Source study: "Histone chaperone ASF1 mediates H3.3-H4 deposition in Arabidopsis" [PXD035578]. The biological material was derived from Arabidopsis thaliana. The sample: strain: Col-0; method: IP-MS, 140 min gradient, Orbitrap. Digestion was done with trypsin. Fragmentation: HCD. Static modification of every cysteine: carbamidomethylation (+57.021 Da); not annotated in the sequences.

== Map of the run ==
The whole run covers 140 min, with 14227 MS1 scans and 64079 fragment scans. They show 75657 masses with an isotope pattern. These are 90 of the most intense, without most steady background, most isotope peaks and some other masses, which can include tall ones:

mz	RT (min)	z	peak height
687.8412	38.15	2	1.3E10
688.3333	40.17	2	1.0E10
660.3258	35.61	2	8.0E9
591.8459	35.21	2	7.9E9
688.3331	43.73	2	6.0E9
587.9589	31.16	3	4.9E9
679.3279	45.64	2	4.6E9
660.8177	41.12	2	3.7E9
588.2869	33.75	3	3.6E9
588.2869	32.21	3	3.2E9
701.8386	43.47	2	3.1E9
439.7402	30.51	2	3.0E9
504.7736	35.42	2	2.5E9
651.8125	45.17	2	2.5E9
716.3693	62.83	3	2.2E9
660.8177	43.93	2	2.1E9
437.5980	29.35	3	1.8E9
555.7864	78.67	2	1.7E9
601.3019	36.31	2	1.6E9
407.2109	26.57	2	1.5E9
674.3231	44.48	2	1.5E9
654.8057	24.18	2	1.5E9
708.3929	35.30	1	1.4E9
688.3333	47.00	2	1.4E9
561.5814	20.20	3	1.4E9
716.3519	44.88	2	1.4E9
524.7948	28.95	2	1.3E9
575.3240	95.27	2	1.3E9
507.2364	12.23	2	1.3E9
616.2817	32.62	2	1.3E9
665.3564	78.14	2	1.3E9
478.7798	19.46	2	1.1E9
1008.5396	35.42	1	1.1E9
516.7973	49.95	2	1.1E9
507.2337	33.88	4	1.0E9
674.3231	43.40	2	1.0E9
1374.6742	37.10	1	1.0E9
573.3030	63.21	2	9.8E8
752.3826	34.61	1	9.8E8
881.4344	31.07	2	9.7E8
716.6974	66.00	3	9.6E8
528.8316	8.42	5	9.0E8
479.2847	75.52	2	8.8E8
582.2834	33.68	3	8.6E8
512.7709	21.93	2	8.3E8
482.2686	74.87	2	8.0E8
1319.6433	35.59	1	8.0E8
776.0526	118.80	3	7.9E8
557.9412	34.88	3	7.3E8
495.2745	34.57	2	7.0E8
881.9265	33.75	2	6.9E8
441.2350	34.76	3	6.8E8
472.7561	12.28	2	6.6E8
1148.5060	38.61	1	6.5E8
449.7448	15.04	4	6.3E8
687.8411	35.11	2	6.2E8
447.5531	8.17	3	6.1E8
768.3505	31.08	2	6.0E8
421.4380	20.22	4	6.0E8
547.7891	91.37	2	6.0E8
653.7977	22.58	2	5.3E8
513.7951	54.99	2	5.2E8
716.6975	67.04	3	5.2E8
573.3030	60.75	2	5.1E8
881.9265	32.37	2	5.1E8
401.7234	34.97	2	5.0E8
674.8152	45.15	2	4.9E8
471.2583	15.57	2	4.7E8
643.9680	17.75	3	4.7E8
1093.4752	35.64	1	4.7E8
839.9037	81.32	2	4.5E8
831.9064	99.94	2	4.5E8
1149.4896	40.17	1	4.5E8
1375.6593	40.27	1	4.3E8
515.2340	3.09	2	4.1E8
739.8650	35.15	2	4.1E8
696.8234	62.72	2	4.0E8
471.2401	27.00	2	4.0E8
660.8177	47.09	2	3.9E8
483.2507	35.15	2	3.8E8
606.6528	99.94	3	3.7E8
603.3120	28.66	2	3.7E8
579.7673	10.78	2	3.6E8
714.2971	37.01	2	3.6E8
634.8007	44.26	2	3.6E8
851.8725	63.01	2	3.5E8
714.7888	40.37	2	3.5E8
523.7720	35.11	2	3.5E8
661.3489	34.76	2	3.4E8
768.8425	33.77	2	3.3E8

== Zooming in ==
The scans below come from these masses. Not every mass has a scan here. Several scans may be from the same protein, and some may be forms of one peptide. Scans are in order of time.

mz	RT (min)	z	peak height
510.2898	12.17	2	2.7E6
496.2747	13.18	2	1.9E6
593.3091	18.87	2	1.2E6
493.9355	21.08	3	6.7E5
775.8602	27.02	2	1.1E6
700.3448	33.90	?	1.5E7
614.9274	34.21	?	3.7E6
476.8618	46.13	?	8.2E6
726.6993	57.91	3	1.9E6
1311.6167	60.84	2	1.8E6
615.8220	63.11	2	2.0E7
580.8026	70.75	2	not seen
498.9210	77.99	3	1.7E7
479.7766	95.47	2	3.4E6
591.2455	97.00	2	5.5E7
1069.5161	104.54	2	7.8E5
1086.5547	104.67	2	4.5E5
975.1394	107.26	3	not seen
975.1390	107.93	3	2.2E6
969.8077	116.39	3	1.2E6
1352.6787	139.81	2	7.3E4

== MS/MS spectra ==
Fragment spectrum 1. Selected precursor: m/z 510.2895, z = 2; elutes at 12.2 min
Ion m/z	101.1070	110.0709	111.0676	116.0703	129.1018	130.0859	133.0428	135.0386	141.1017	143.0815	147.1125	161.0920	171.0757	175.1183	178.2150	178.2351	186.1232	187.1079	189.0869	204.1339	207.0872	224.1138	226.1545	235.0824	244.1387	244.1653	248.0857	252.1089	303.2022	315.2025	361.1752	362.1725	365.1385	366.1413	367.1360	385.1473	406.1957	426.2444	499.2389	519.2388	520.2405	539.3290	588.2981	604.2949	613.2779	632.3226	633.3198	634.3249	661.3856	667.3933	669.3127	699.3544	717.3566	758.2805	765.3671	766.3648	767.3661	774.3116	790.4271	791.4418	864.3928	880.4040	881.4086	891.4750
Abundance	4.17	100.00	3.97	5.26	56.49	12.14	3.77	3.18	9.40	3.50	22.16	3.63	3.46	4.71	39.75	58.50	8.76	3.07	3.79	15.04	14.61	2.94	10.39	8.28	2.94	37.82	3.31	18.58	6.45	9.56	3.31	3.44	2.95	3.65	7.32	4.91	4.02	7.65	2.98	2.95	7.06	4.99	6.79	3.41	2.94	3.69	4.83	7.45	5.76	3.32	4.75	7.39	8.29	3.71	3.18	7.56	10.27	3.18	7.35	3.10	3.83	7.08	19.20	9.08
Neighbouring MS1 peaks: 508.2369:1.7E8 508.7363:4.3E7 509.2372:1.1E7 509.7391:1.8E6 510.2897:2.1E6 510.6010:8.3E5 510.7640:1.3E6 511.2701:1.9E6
Fragment ions: y1 +K (147.1125); y2 +G (204.1339); y3 +V (303.2022); y7 (661.3856); y8 +E (790.4271); y9 +T (891.4750); b6 (604.2949); y1-H2O (129.1018); y1-NH3 (130.0859); y2-H2O (186.1232); y2-NH3 (187.1079); a1 (101.1070)
Sequence: KTEASSLVGK
Match probability: 90%
Other candidates: none in contention
Protein: MLP-like protein 28 (MLP28, Q9SSK9)

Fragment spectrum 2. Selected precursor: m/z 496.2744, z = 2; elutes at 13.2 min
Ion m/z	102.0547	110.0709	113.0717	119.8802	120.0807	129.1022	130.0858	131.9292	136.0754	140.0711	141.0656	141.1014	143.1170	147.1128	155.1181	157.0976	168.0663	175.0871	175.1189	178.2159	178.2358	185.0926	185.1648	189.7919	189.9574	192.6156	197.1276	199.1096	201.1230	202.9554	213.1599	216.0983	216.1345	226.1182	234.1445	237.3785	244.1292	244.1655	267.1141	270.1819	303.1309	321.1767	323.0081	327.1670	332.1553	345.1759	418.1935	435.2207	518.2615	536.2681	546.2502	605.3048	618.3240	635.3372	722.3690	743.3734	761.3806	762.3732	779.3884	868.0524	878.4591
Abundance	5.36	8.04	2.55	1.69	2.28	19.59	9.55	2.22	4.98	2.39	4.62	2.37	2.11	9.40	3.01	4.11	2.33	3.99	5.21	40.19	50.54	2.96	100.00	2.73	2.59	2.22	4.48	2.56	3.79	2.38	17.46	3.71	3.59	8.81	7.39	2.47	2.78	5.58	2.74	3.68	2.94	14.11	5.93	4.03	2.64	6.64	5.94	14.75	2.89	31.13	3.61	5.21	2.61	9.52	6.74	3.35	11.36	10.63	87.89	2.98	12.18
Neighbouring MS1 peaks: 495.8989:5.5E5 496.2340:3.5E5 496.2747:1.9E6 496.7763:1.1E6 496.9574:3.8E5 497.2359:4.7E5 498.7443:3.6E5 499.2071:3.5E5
Fragment ions: y1 +K (147.1128); y2 +S (234.1445); y3 +S (321.1767); y4 +N (435.2207); y5 +T (536.2681); y6 +V (635.3372); y7 +S (722.3690); y8 +G (779.3884); y9 +V (878.4591); b2 +LV (213.1599); b3 +G (270.1819); y1-H2O (129.1022); y1-NH3 (130.0858); y2-H2O (216.1345); y4-NH3 (418.1935); y5-H2O (518.2615); y8-H2O (761.3806); a2 (185.1648); VG internal (157.0976); VT internal (201.1230); TN internal (216.0983); VGS-H2O internal (226.1182); VGS internal (244.1292); TNS internal (303.1309); GSVT internal (345.1759)
Sequence: LVGSVTNSSK
Match probability: 99%
Other candidates: none in contention
Protein: Mediator-associated protein 2 (At5g64680, F4KF27)

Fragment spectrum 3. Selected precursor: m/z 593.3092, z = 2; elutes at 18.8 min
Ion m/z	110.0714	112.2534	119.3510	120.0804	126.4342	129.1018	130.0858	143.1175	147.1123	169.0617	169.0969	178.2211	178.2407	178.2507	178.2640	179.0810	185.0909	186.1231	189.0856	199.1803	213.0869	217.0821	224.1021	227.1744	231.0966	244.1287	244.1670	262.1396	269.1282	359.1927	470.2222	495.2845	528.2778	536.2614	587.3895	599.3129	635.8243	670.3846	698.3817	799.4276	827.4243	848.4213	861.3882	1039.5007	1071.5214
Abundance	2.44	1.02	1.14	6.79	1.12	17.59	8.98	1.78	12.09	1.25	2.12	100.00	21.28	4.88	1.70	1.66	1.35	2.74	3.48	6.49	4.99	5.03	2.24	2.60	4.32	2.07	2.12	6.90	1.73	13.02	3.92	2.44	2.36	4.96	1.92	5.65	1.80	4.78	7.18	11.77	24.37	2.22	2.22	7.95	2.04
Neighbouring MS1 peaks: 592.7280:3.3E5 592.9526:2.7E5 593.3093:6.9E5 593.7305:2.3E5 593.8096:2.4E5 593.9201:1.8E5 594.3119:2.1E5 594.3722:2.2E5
Fragment ions: y1 +K (147.1123); y2 +D (262.1396); y3 +P (359.1927); b4 (528.2778); b5 +A (599.3129); b6 +V (698.3817); b7 +E (827.4243); b9 +PD (1039.5007); y1-H2O (129.1018); y1-NH3 (130.0858); y2-H2O (244.1287); y4-H2O (470.2222); a6 (670.3846); a7 (799.4276)
Sequence: ERIEAVEPDK
Match probability: 99%
Other candidates: none in contention
Protein: MLP-like protein 28 (MLP28, Q9SSK9)

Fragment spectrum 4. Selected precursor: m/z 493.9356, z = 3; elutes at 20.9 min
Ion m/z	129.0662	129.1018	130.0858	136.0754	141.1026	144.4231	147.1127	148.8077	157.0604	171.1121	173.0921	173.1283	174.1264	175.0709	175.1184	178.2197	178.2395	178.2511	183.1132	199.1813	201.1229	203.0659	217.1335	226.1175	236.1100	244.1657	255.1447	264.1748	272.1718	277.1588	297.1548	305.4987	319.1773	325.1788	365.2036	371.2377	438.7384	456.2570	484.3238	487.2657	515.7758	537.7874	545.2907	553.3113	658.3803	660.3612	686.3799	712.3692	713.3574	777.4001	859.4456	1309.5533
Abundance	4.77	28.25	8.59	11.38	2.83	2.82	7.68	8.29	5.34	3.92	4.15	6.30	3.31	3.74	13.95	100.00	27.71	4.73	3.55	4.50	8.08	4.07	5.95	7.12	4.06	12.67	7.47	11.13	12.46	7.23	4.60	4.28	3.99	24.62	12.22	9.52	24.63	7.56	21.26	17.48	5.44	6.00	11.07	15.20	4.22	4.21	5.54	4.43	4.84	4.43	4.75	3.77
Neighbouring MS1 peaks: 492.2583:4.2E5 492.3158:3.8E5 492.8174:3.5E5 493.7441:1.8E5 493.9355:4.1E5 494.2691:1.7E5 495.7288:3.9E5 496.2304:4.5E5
Fragment ions: y1 +R (175.1184); y2 +P (272.1718); y4 +PS (456.2570); y5 +P (553.3113); y5(2+) (277.1588); b2 +GA (129.0662); b8 (712.3692); y2-NH3 (255.1447)
Sequence: GASPQAISSKPPSPR
Match probability: 90%
Other candidates: none in contention
Protein: Protein IQ-DOMAIN 14 (IQD14, Q8LPG9)

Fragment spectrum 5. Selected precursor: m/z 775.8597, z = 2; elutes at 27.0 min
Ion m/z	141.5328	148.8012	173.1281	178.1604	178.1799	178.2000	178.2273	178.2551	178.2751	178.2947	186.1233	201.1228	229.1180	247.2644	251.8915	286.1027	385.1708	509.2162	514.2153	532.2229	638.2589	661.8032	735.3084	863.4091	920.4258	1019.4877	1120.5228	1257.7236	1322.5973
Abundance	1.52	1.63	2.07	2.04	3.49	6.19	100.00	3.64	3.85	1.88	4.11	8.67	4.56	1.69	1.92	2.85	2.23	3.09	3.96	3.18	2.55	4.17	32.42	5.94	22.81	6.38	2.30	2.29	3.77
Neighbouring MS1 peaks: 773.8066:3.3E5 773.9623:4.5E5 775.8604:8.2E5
Fragment ions: y4 (509.2162); y5 +E (638.2589); y6 +P (735.3084); y7 +K (863.4091); y8 +G (920.4258); y9 +V (1019.4877); y10 +T (1120.5228); y12 +SD (1322.5973); y12(2+) (661.8032); b2 +DL (229.1180); b5 +SDT (532.2229); b5-H2O (514.2153); a2 (201.1228); GK internal (186.1233)
Sequence: DLSDTVGKPESCSR
Match probability: 99%
Other candidates: none in contention
Protein: Serine/threonine-protein phosphatase 7 long form homolog (MAIL3, Q9LNG5)

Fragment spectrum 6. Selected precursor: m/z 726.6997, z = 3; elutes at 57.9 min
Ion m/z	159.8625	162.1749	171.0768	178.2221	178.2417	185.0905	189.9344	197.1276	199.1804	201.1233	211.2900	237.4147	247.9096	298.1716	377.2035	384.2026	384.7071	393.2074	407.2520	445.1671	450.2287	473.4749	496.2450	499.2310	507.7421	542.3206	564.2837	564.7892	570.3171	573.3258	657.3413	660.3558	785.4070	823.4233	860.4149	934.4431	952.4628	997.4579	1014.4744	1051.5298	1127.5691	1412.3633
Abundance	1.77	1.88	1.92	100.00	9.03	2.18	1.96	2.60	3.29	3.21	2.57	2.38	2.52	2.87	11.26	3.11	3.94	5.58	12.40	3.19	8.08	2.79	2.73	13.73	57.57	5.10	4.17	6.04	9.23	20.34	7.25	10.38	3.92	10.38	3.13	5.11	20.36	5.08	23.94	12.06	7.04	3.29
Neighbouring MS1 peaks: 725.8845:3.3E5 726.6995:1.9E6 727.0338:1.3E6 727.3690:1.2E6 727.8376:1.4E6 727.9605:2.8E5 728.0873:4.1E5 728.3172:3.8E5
Fragment ions: no ion series assigned
Sequence: unknown

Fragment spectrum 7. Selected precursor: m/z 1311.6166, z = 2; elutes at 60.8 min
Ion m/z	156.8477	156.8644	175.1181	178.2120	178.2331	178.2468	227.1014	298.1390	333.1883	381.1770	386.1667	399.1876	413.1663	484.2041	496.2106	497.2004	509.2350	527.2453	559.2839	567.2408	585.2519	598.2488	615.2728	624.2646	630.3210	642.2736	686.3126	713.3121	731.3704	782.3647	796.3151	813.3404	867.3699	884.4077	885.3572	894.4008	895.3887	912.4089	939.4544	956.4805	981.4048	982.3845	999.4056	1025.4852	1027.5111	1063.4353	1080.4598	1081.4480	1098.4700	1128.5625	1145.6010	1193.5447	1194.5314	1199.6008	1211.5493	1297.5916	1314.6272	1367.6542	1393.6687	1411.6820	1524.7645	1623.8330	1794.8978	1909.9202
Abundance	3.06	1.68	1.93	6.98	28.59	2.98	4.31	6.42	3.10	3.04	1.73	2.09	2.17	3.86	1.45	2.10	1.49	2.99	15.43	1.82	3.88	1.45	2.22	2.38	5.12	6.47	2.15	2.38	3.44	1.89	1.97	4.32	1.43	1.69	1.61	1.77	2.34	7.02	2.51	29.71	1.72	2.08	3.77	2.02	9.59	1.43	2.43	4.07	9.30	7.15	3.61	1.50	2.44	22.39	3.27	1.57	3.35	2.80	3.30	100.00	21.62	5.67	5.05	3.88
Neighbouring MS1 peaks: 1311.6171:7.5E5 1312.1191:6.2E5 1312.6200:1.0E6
Fragment ions: y1 +R (175.1181); y3 +AS (333.1883); y5 +PE (559.2839); y6 +A (630.3210); y7 +T (731.3704); y9 +PQ (956.4805); y10 +A (1027.5111); y11 +T (1128.5625); y12 +A (1199.6008); y13 +D (1314.6272); y14 +P (1411.6820); y15 +I (1524.7645); y16 +V (1623.8330); y18 +GN (1794.8978); y19 +D (1909.9202); b4 (413.1663); b5 +A (484.2041); b6 +T (585.2519); b7 +Q (713.3121); b9 +DG (885.3572); b10 +N (999.4056); b11 +V (1098.4700); b12 +I (1211.5493); y9-NH3 (939.4544); y13-NH3 (1297.5916); y14-H2O (1393.6687); b6-H2O (567.2408); b11-H2O (1080.4598); b11-NH3 (1081.4480); b12-H2O (1193.5447); b12-NH3 (1194.5314); PE internal (227.1014); PEA internal (298.1390); DGNV internal (386.1667); PEAT internal (399.1876); PEATQ internal (527.2453); PEATQD internal (642.2736)
Sequence: ADPEATQDGNVIPDATAPQTAPEASR
Match probability: 99%
Other candidates: none in contention
Protein: Uncharacterized protein At3g60930, chloroplastic (At3g60930, Q9LEX8)

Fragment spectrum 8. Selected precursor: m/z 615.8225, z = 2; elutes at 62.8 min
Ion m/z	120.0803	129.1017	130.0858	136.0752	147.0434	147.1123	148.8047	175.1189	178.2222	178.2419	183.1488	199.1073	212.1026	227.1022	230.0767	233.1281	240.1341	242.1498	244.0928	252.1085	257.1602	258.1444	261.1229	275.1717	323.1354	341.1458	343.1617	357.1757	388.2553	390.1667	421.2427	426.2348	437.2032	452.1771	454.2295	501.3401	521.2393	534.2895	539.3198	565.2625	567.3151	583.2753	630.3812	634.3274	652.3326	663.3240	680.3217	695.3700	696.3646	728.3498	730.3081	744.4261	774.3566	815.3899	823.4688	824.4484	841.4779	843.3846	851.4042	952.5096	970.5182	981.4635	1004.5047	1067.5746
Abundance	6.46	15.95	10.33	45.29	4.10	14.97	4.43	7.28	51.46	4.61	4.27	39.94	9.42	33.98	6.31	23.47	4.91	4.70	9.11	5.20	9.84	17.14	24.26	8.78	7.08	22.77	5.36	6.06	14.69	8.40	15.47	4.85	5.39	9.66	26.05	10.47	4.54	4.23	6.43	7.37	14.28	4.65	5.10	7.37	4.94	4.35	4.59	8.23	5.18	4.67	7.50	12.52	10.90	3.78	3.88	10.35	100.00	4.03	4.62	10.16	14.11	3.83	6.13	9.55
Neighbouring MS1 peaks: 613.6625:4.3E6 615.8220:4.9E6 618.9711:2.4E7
Fragment ions: y1 +K (147.1123); y2 +Q (275.1717); y3 +L (388.2553); y4 +L (501.3401); y5 +E (630.3812); y6 +N (744.4261); y7 +P (841.4779); y7(2+) (421.2427); y8 +E (970.5182); y9 +P (1067.5746); y9(2+) (534.2895); b2 +YP (261.1229); b3 +E (390.1667); b6 +PNE (730.3081); b7 +L (843.3846); y1-H2O (129.1017); y1-NH3 (130.0858); y2-H2O (257.1602); y2-NH3 (258.1444); y7-H2O (823.4688); y7-NH3 (824.4484); y8-H2O (952.5096); a2 (233.1281); a7 (815.3899); PE-CO internal (199.1073); PN internal (212.1026); PE internal (227.1022); LQ internal (242.1498); NE internal (244.0928); EPN-H2O internal (323.1354); EPN internal (341.1458); NEL internal (357.1757); PNEL internal (454.2295); PNELL internal (567.3151); PEPNEL internal (680.3217); PNELLQ internal (695.3700); immonium Y (136.0752)
Sequence: YPEPNELLQK
Match probability: 99%
Other candidates: none in contention
Protein: Mediator-associated protein 2 (At5g64680, F4KF27)

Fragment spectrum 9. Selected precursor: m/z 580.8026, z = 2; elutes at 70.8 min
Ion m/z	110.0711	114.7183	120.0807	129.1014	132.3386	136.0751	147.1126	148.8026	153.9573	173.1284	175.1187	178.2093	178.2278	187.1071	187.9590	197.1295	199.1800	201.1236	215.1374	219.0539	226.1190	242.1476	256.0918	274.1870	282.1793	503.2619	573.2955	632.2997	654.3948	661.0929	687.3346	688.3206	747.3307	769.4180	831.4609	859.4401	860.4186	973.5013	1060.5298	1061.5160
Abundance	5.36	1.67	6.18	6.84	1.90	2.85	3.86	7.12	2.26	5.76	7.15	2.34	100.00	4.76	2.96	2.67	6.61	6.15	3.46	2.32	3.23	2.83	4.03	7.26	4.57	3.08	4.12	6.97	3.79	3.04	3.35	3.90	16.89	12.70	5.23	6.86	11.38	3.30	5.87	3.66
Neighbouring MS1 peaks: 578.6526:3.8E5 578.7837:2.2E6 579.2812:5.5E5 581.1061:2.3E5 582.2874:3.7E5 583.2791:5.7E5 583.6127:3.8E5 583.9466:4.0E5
Fragment ions: y1 +R (175.1187); y4 +VND (503.2619); y5 +E (632.2997); y6 +D (747.3307); y7 +L (860.4186); y8 +L (973.5013); y9 +S (1060.5298); b2 +VS (187.1071); b3-H2O (282.1793)
Sequence: VSLLDEVNDR picked at isotope +1
Match probability: 99%
Other candidates: none in contention
Protein: Uncharacterized protein At3g60930, chloroplastic (At3g60930, Q9LEX8)

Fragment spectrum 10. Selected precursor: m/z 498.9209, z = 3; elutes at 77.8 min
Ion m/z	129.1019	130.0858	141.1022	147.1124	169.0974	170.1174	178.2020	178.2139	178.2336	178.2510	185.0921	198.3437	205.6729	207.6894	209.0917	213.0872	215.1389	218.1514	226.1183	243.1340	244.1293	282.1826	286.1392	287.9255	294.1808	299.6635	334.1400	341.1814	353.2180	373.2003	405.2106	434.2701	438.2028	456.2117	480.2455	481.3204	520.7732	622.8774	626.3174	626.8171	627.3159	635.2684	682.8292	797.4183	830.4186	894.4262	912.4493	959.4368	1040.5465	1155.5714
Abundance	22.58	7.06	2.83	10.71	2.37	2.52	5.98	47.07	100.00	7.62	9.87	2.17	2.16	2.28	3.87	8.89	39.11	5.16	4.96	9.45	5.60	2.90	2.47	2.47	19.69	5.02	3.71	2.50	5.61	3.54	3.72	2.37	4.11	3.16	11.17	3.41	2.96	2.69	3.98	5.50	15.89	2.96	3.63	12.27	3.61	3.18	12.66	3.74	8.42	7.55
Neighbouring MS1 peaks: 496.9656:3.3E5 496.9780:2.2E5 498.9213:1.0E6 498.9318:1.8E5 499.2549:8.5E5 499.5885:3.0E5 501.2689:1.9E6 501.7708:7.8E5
Fragment ions: y1 +K (147.1124); y2 +F (294.1808); y4 +GE (480.2455); y5 +F (627.3159); y7 +GL (797.4183); y8 +D (912.4493); y9 +K (1040.5465); y9(2+) (520.7732); y10 +D (1155.5714); y11(2+) +P (626.8171); b2 +IE (243.1340); y1-H2O (129.1019); y1-NH3 (130.0858); y3-H2O (405.2106); y8-H2O (894.4262); y12-NH3(2+) (682.8292); a2 (215.1389); DGL internal (286.1392); FGE internal (334.1400); PDK internal (341.1814); PDKD internal (456.2117); PDKDGL internal (626.3174)
Sequence: IEPDKDGLFGEFK
Match probability: 99%
Other candidates: none in contention
Protein: Mediator-associated protein 2 (At5g64680, F4KF27)

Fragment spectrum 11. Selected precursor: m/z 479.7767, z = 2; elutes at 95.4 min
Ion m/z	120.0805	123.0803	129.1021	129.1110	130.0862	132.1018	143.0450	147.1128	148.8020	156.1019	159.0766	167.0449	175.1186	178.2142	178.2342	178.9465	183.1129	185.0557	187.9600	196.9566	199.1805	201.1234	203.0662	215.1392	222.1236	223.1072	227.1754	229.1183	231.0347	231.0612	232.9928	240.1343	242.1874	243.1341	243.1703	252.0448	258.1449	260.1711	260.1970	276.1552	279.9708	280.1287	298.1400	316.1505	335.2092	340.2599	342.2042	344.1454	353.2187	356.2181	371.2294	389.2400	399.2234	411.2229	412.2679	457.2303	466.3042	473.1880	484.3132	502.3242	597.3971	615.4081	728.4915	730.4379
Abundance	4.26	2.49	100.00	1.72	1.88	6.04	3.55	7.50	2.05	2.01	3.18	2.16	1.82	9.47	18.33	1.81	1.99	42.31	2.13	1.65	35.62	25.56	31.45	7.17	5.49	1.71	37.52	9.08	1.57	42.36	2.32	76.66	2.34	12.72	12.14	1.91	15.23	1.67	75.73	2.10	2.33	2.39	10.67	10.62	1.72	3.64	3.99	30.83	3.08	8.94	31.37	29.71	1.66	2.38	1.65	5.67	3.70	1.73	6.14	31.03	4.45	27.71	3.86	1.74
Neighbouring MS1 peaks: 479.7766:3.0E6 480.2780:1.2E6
Fragment ions: y1 +K (147.1128); y2 +E (276.1552); y3 +L (389.2400); y4 +L (502.3242); y5 +L (615.4081); y6 +L (728.4915); b2 +DD (231.0612); b3 +L (344.1454); b4 +L (457.2303); y1-H2O (129.1021); y1-NH3 (130.0862); y2-H2O (258.1449); y3-H2O (371.2294); y4-H2O (484.3132); y5-H2O (597.3971); a2 (203.0662); a3 (316.1505); LLL internal (340.2599); DLL internal (342.2042); LLE internal (356.2181)
Sequence: DDLLLLEK
Match probability: 99%
Other candidates: none in contention
Protein: Long chain base biosynthesis protein 1 (LCB1, Q94IB8)

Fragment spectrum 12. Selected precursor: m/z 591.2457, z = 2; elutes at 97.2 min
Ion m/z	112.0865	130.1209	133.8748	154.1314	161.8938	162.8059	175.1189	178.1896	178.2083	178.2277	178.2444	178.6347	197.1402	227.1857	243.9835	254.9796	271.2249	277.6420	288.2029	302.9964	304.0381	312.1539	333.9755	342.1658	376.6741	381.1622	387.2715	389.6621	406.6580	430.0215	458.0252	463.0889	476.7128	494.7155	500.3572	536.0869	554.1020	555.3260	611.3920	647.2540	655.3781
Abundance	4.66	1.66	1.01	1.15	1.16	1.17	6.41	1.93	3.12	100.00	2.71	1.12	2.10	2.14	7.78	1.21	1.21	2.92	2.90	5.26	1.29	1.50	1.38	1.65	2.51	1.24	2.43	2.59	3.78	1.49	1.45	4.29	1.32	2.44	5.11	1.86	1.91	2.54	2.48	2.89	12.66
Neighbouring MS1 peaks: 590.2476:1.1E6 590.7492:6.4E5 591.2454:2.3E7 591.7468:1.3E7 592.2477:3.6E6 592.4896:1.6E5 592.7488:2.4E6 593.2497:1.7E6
Fragment ions: no ion series assigned
Sequence: unassigned

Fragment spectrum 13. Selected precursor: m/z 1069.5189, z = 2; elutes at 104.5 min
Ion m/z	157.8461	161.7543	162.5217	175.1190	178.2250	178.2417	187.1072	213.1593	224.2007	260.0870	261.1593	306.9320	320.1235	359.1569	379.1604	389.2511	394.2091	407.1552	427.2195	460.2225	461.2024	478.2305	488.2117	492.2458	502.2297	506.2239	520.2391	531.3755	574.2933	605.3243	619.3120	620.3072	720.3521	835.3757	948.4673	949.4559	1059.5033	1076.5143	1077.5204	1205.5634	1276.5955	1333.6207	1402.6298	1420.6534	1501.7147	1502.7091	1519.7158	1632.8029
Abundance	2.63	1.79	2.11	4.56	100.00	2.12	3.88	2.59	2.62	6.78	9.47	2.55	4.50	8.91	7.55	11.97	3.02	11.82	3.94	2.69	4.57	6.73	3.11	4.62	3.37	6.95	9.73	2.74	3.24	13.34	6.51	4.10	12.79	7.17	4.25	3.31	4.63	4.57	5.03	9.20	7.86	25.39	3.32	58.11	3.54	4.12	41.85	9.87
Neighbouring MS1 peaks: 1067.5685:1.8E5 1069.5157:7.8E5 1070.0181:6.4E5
Fragment ions: y1 +R (175.1190); y3 +LT (389.2511); y5 +TD (605.3243); y6 +D (720.3521); y7 +D (835.3757); y8 +L (948.4673); y9 +Q (1076.5143); y10 +E (1205.5634); y11 +A (1276.5955); y12 +G (1333.6207); y13 +S (1420.6534); y14 +V (1519.7158); y15 +I (1632.8029); b2 +VS (187.1072); b4 +GD (359.1569); b5 +F (506.2239); b6 +I (619.3120); y9-NH3 (1059.5033); y13-H2O (1402.6298); y14-H2O (1501.7147); y14-NH3 (1502.7091); b5-H2O (488.2117); a5 (478.2305); IV internal (213.1593); SGD internal (260.0870); FI internal (261.1593); GDF internal (320.1235); SGDF internal (407.1552); y9 13C (1077.5204)
Sequence: VSGDFIVSGAEQLDDTDLTR
Match probability: 99%
Other candidates: none in contention
Protein: Mediator-associated protein 2 (At5g64680, F4KF27)

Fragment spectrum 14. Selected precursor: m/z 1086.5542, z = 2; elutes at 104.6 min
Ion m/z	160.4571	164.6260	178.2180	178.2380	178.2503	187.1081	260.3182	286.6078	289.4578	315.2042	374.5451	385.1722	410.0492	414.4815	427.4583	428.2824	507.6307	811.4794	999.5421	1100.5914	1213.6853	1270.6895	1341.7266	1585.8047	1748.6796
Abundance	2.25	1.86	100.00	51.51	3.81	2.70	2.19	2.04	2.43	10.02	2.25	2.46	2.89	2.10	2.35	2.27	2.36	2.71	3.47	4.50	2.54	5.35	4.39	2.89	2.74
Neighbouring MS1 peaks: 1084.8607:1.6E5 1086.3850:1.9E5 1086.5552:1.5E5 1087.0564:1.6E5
Fragment ions: y3 +PAK (315.2042); y4 +L (428.2824); y10 (999.5421); y11 +T (1100.5914); y12 +I (1213.6853); y13 +G (1270.6895); y14 +A (1341.7266); y16 +DE (1585.8047); b2 +SV (187.1081); b4-H2O (385.1722)
Sequence: SVESLADEAGITDQAGSLLPAK
Match probability: 90%
Other candidates: none in contention
Protein: Uncharacterized protein At3g60930, chloroplastic (At3g60930, Q9LEX8)

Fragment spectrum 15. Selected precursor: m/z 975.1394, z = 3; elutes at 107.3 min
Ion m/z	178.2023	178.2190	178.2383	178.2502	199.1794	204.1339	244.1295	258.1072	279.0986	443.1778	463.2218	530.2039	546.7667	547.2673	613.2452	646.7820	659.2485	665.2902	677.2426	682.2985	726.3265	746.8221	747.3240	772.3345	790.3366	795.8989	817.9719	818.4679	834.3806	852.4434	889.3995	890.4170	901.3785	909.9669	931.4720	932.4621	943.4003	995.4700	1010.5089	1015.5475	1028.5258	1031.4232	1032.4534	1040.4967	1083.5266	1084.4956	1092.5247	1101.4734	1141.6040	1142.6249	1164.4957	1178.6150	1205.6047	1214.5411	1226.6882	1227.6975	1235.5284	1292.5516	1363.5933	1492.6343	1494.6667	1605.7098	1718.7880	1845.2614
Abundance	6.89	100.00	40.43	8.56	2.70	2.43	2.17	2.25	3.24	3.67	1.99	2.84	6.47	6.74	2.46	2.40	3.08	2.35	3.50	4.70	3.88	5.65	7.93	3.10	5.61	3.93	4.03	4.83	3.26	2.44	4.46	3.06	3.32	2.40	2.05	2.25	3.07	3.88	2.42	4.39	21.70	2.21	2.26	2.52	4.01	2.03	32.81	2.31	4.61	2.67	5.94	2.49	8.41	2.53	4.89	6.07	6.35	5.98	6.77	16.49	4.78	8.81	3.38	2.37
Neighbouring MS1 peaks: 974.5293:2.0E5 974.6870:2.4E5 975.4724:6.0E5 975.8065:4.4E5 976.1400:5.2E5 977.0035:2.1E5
Fragment ions: y2 +GK (204.1339); y9 (995.4700); y10 +P (1092.5247); y10(2+) (546.7667); y11 +I (1205.6047); b2 +YD (279.0986); b4 +LA (463.2218); b7 +SFH (834.3806); b10 +SQD (1164.4957); b11 +A (1235.5284); b12 +G (1292.5516); b12(2+) (646.7820); b13 +A (1363.5933); b13(2+) (682.2985); b14 +E (1492.6343); b14(2+) (746.8221); b15 +L (1605.7098); b16 +I (1718.7880); y8-H2O (890.4170); y9-CH4SO (931.4720); y10-CH4SO (1028.5258); y11-CH4SO (1141.6040); b9-NH3 (1032.4534); GAE internal (258.1072); PSEE internal (443.1778); PSEESM(ox) internal (677.2426); y10(2+) 13C (547.2673); b14(2+) 13C (747.3240)
Sequence: YDLASFHSQDAGAELIIPSEESM(ox)IVGK
Match probability: 99%
Other candidates: none in contention
Protein: Mediator-associated protein 2 (At5g64680, F4KF27)

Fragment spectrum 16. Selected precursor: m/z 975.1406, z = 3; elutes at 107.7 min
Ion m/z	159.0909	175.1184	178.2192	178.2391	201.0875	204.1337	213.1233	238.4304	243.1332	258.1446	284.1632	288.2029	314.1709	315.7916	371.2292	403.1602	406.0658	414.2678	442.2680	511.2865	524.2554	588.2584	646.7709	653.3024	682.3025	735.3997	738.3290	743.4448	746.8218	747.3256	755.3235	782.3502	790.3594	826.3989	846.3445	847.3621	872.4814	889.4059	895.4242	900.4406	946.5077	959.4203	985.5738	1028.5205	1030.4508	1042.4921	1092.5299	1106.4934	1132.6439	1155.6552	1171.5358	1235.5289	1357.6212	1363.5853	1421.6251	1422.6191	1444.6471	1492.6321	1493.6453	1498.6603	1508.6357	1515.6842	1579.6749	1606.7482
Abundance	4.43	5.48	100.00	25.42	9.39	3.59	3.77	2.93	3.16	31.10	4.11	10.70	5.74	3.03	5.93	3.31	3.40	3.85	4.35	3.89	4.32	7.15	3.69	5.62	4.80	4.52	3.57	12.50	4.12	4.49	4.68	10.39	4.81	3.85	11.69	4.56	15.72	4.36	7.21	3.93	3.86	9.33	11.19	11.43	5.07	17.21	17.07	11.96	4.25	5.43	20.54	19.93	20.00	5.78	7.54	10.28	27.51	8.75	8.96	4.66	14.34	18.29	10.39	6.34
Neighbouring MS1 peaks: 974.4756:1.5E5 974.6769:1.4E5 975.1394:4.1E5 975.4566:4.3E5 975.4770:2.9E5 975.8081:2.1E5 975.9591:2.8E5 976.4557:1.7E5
Same precursor as scan 15 and at about the same time. Shared peaks include scan 15's b11, b12(2+), b13, b13(2+), b14, b14(2+), y2 and y10.
Fragment ions: y2 +GK (204.1337); y10 (1092.5299); b11 (1235.5289); b12(2+) +G (646.7709); b13 +A (1363.5853); b13(2+) (682.3025); b14 +E (1492.6321); b14(2+) (746.8218); y10-CH4SO (1028.5205); b14(2+) 13C (747.3256); b14 13C (1493.6453)
Sequence: YDLASFHSQDAGAELIIPSEESM(ox)IVGK
Match probability: 60%
Other candidates: none in contention
Protein: Mediator-associated protein 2 (At5g64680, F4KF27), if the peptide is right
Probably mixed in: SGLLASWEFLEEHM(ox)ER (2+, m/z 975.46): y1 (175.1184); b3 (258.1446); b4 (371.2292); b5 (442.2680); y4 (588.2584); y6 (846.3445); y7 (959.4203); y8 (1106.4934); y11 (1508.6357); y12 (1579.6749)

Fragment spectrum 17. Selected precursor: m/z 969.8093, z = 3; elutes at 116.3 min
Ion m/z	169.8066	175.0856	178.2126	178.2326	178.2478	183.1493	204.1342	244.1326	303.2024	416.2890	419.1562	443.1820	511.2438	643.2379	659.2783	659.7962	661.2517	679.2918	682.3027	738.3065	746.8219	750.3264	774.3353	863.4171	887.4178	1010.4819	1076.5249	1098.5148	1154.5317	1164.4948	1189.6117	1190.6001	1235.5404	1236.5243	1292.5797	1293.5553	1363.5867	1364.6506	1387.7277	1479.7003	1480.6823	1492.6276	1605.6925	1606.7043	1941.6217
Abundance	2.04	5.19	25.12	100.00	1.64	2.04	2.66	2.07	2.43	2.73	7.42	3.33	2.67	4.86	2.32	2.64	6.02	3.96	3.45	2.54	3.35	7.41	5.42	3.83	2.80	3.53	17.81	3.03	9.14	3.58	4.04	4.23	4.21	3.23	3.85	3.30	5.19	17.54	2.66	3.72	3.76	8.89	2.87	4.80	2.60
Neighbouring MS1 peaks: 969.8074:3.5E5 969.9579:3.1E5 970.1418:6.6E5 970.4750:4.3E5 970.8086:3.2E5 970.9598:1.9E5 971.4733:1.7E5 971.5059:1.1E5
Relative to scan 15, the neutral mass is about 15.99 Da lighter. Shared peaks include scan 15's b11, b12, b13, b13(2+), b14, b14(2+), b15 and y2. Shifted by that mass: that scan's y10 to 1076.5249, y11 to 1189.6117.
Fragment ions: y2 +GK (204.1342); y3 +V (303.2024); y4 +I (416.2890); y10 (1076.5249); y11 +I (1189.6117); b10 (1164.4948); b11 +A (1235.5404); b12 +G (1292.5797); b13 +A (1363.5867); b13(2+) (682.3027); b14 +E (1492.6276); b14(2+) (746.8219); b15 +L (1605.6925); b14-NH3(2+) (738.3065); PSEESM internal (661.2517); b15 13C (1606.7043)
Sequence: YDLASFHSQDAGAELIIPSEESMIVGK
Match probability: 90%
Other candidates: none in contention
Protein: Mediator-associated protein 2 (At5g64680, F4KF27)

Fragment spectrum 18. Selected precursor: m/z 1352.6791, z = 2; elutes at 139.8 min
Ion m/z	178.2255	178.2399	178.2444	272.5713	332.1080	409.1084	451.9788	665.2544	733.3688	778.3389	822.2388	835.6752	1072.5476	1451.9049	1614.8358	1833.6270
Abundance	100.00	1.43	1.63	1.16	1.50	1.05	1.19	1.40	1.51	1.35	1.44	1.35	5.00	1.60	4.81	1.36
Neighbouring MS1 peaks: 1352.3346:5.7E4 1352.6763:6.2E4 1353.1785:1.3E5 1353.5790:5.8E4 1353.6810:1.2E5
Fragment ions: y6 (733.3688); y9 +PEI (1072.5476); y14 (1614.8358); b3 +SDE (332.1080); b5 +FW (665.2544); b6 +L (778.3389)
Sequence: SDEFWLIQAPLGQFPEIEENTLK
Match probability: 90%
Other candidates: none in contention
Protein: Mediator-associated protein 2 (At5g64680, F4KF27)

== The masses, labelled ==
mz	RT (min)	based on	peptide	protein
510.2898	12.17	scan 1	KTEASSLVGK	MLP28
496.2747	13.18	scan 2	LVGSVTNSSK	At5g64680
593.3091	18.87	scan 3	ERIEAVEPDK	MLP28
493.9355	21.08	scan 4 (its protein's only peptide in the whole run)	GASPQAISSKPPSPR	IQD14 (rests on one peptide)
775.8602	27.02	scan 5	DLSDTVGKPESCSR	MAIL3
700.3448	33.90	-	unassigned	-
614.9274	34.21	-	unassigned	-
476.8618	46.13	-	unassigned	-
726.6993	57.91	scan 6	unassigned	-
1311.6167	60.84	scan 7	ADPEATQDGNVIPDATAPQTAPEASR	At3g60930
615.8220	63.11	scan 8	YPEPNELLQK	At5g64680
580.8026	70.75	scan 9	VSLLDEVNDR picked at isotope +1	At3g60930
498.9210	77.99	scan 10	IEPDKDGLFGEFK	At5g64680
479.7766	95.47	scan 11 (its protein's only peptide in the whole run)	DDLLLLEK	LCB1 (rests on one peptide)
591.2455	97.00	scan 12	unassigned	-
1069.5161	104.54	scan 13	VSGDFIVSGAEQLDDTDLTR	At5g64680
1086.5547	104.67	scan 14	SVESLADEAGITDQAGSLLPAK	At3g60930
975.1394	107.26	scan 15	YDLASFHSQDAGAELIIPSEESM(ox)IVGK	At5g64680
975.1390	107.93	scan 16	YDLASFHSQDAGAELIIPSEESM(ox)IVGK (uncertain)	At5g64680, if the peptide is right
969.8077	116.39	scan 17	YDLASFHSQDAGAELIIPSEESMIVGK	At5g64680
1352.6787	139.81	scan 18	SDEFWLIQAPLGQFPEIEENTLK	At5g64680

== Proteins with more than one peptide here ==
- Scans 1 and 3: 2 peptides of MLP-like protein 28 (MLP28, Q9SSK9). These scans cover residues 16-25 and 90-99 of its 335 residues.
- Scans 2, 8, 10, 13, 15, 17 and 18: 6 peptides of Mediator-associated protein 2 (At5g64680, F4KF27). These scans cover residues 7-62, 77-103, 113-122 and 131-140 of its 211 residues. Scan 16 may belong here too.
- Scans 7, 9 and 14: 3 peptides of Uncharacterized protein At3g60930, chloroplastic (At3g60930, Q9LEX8). These scans cover residues 424-449, 687-696 and 768-789 of its 798 residues.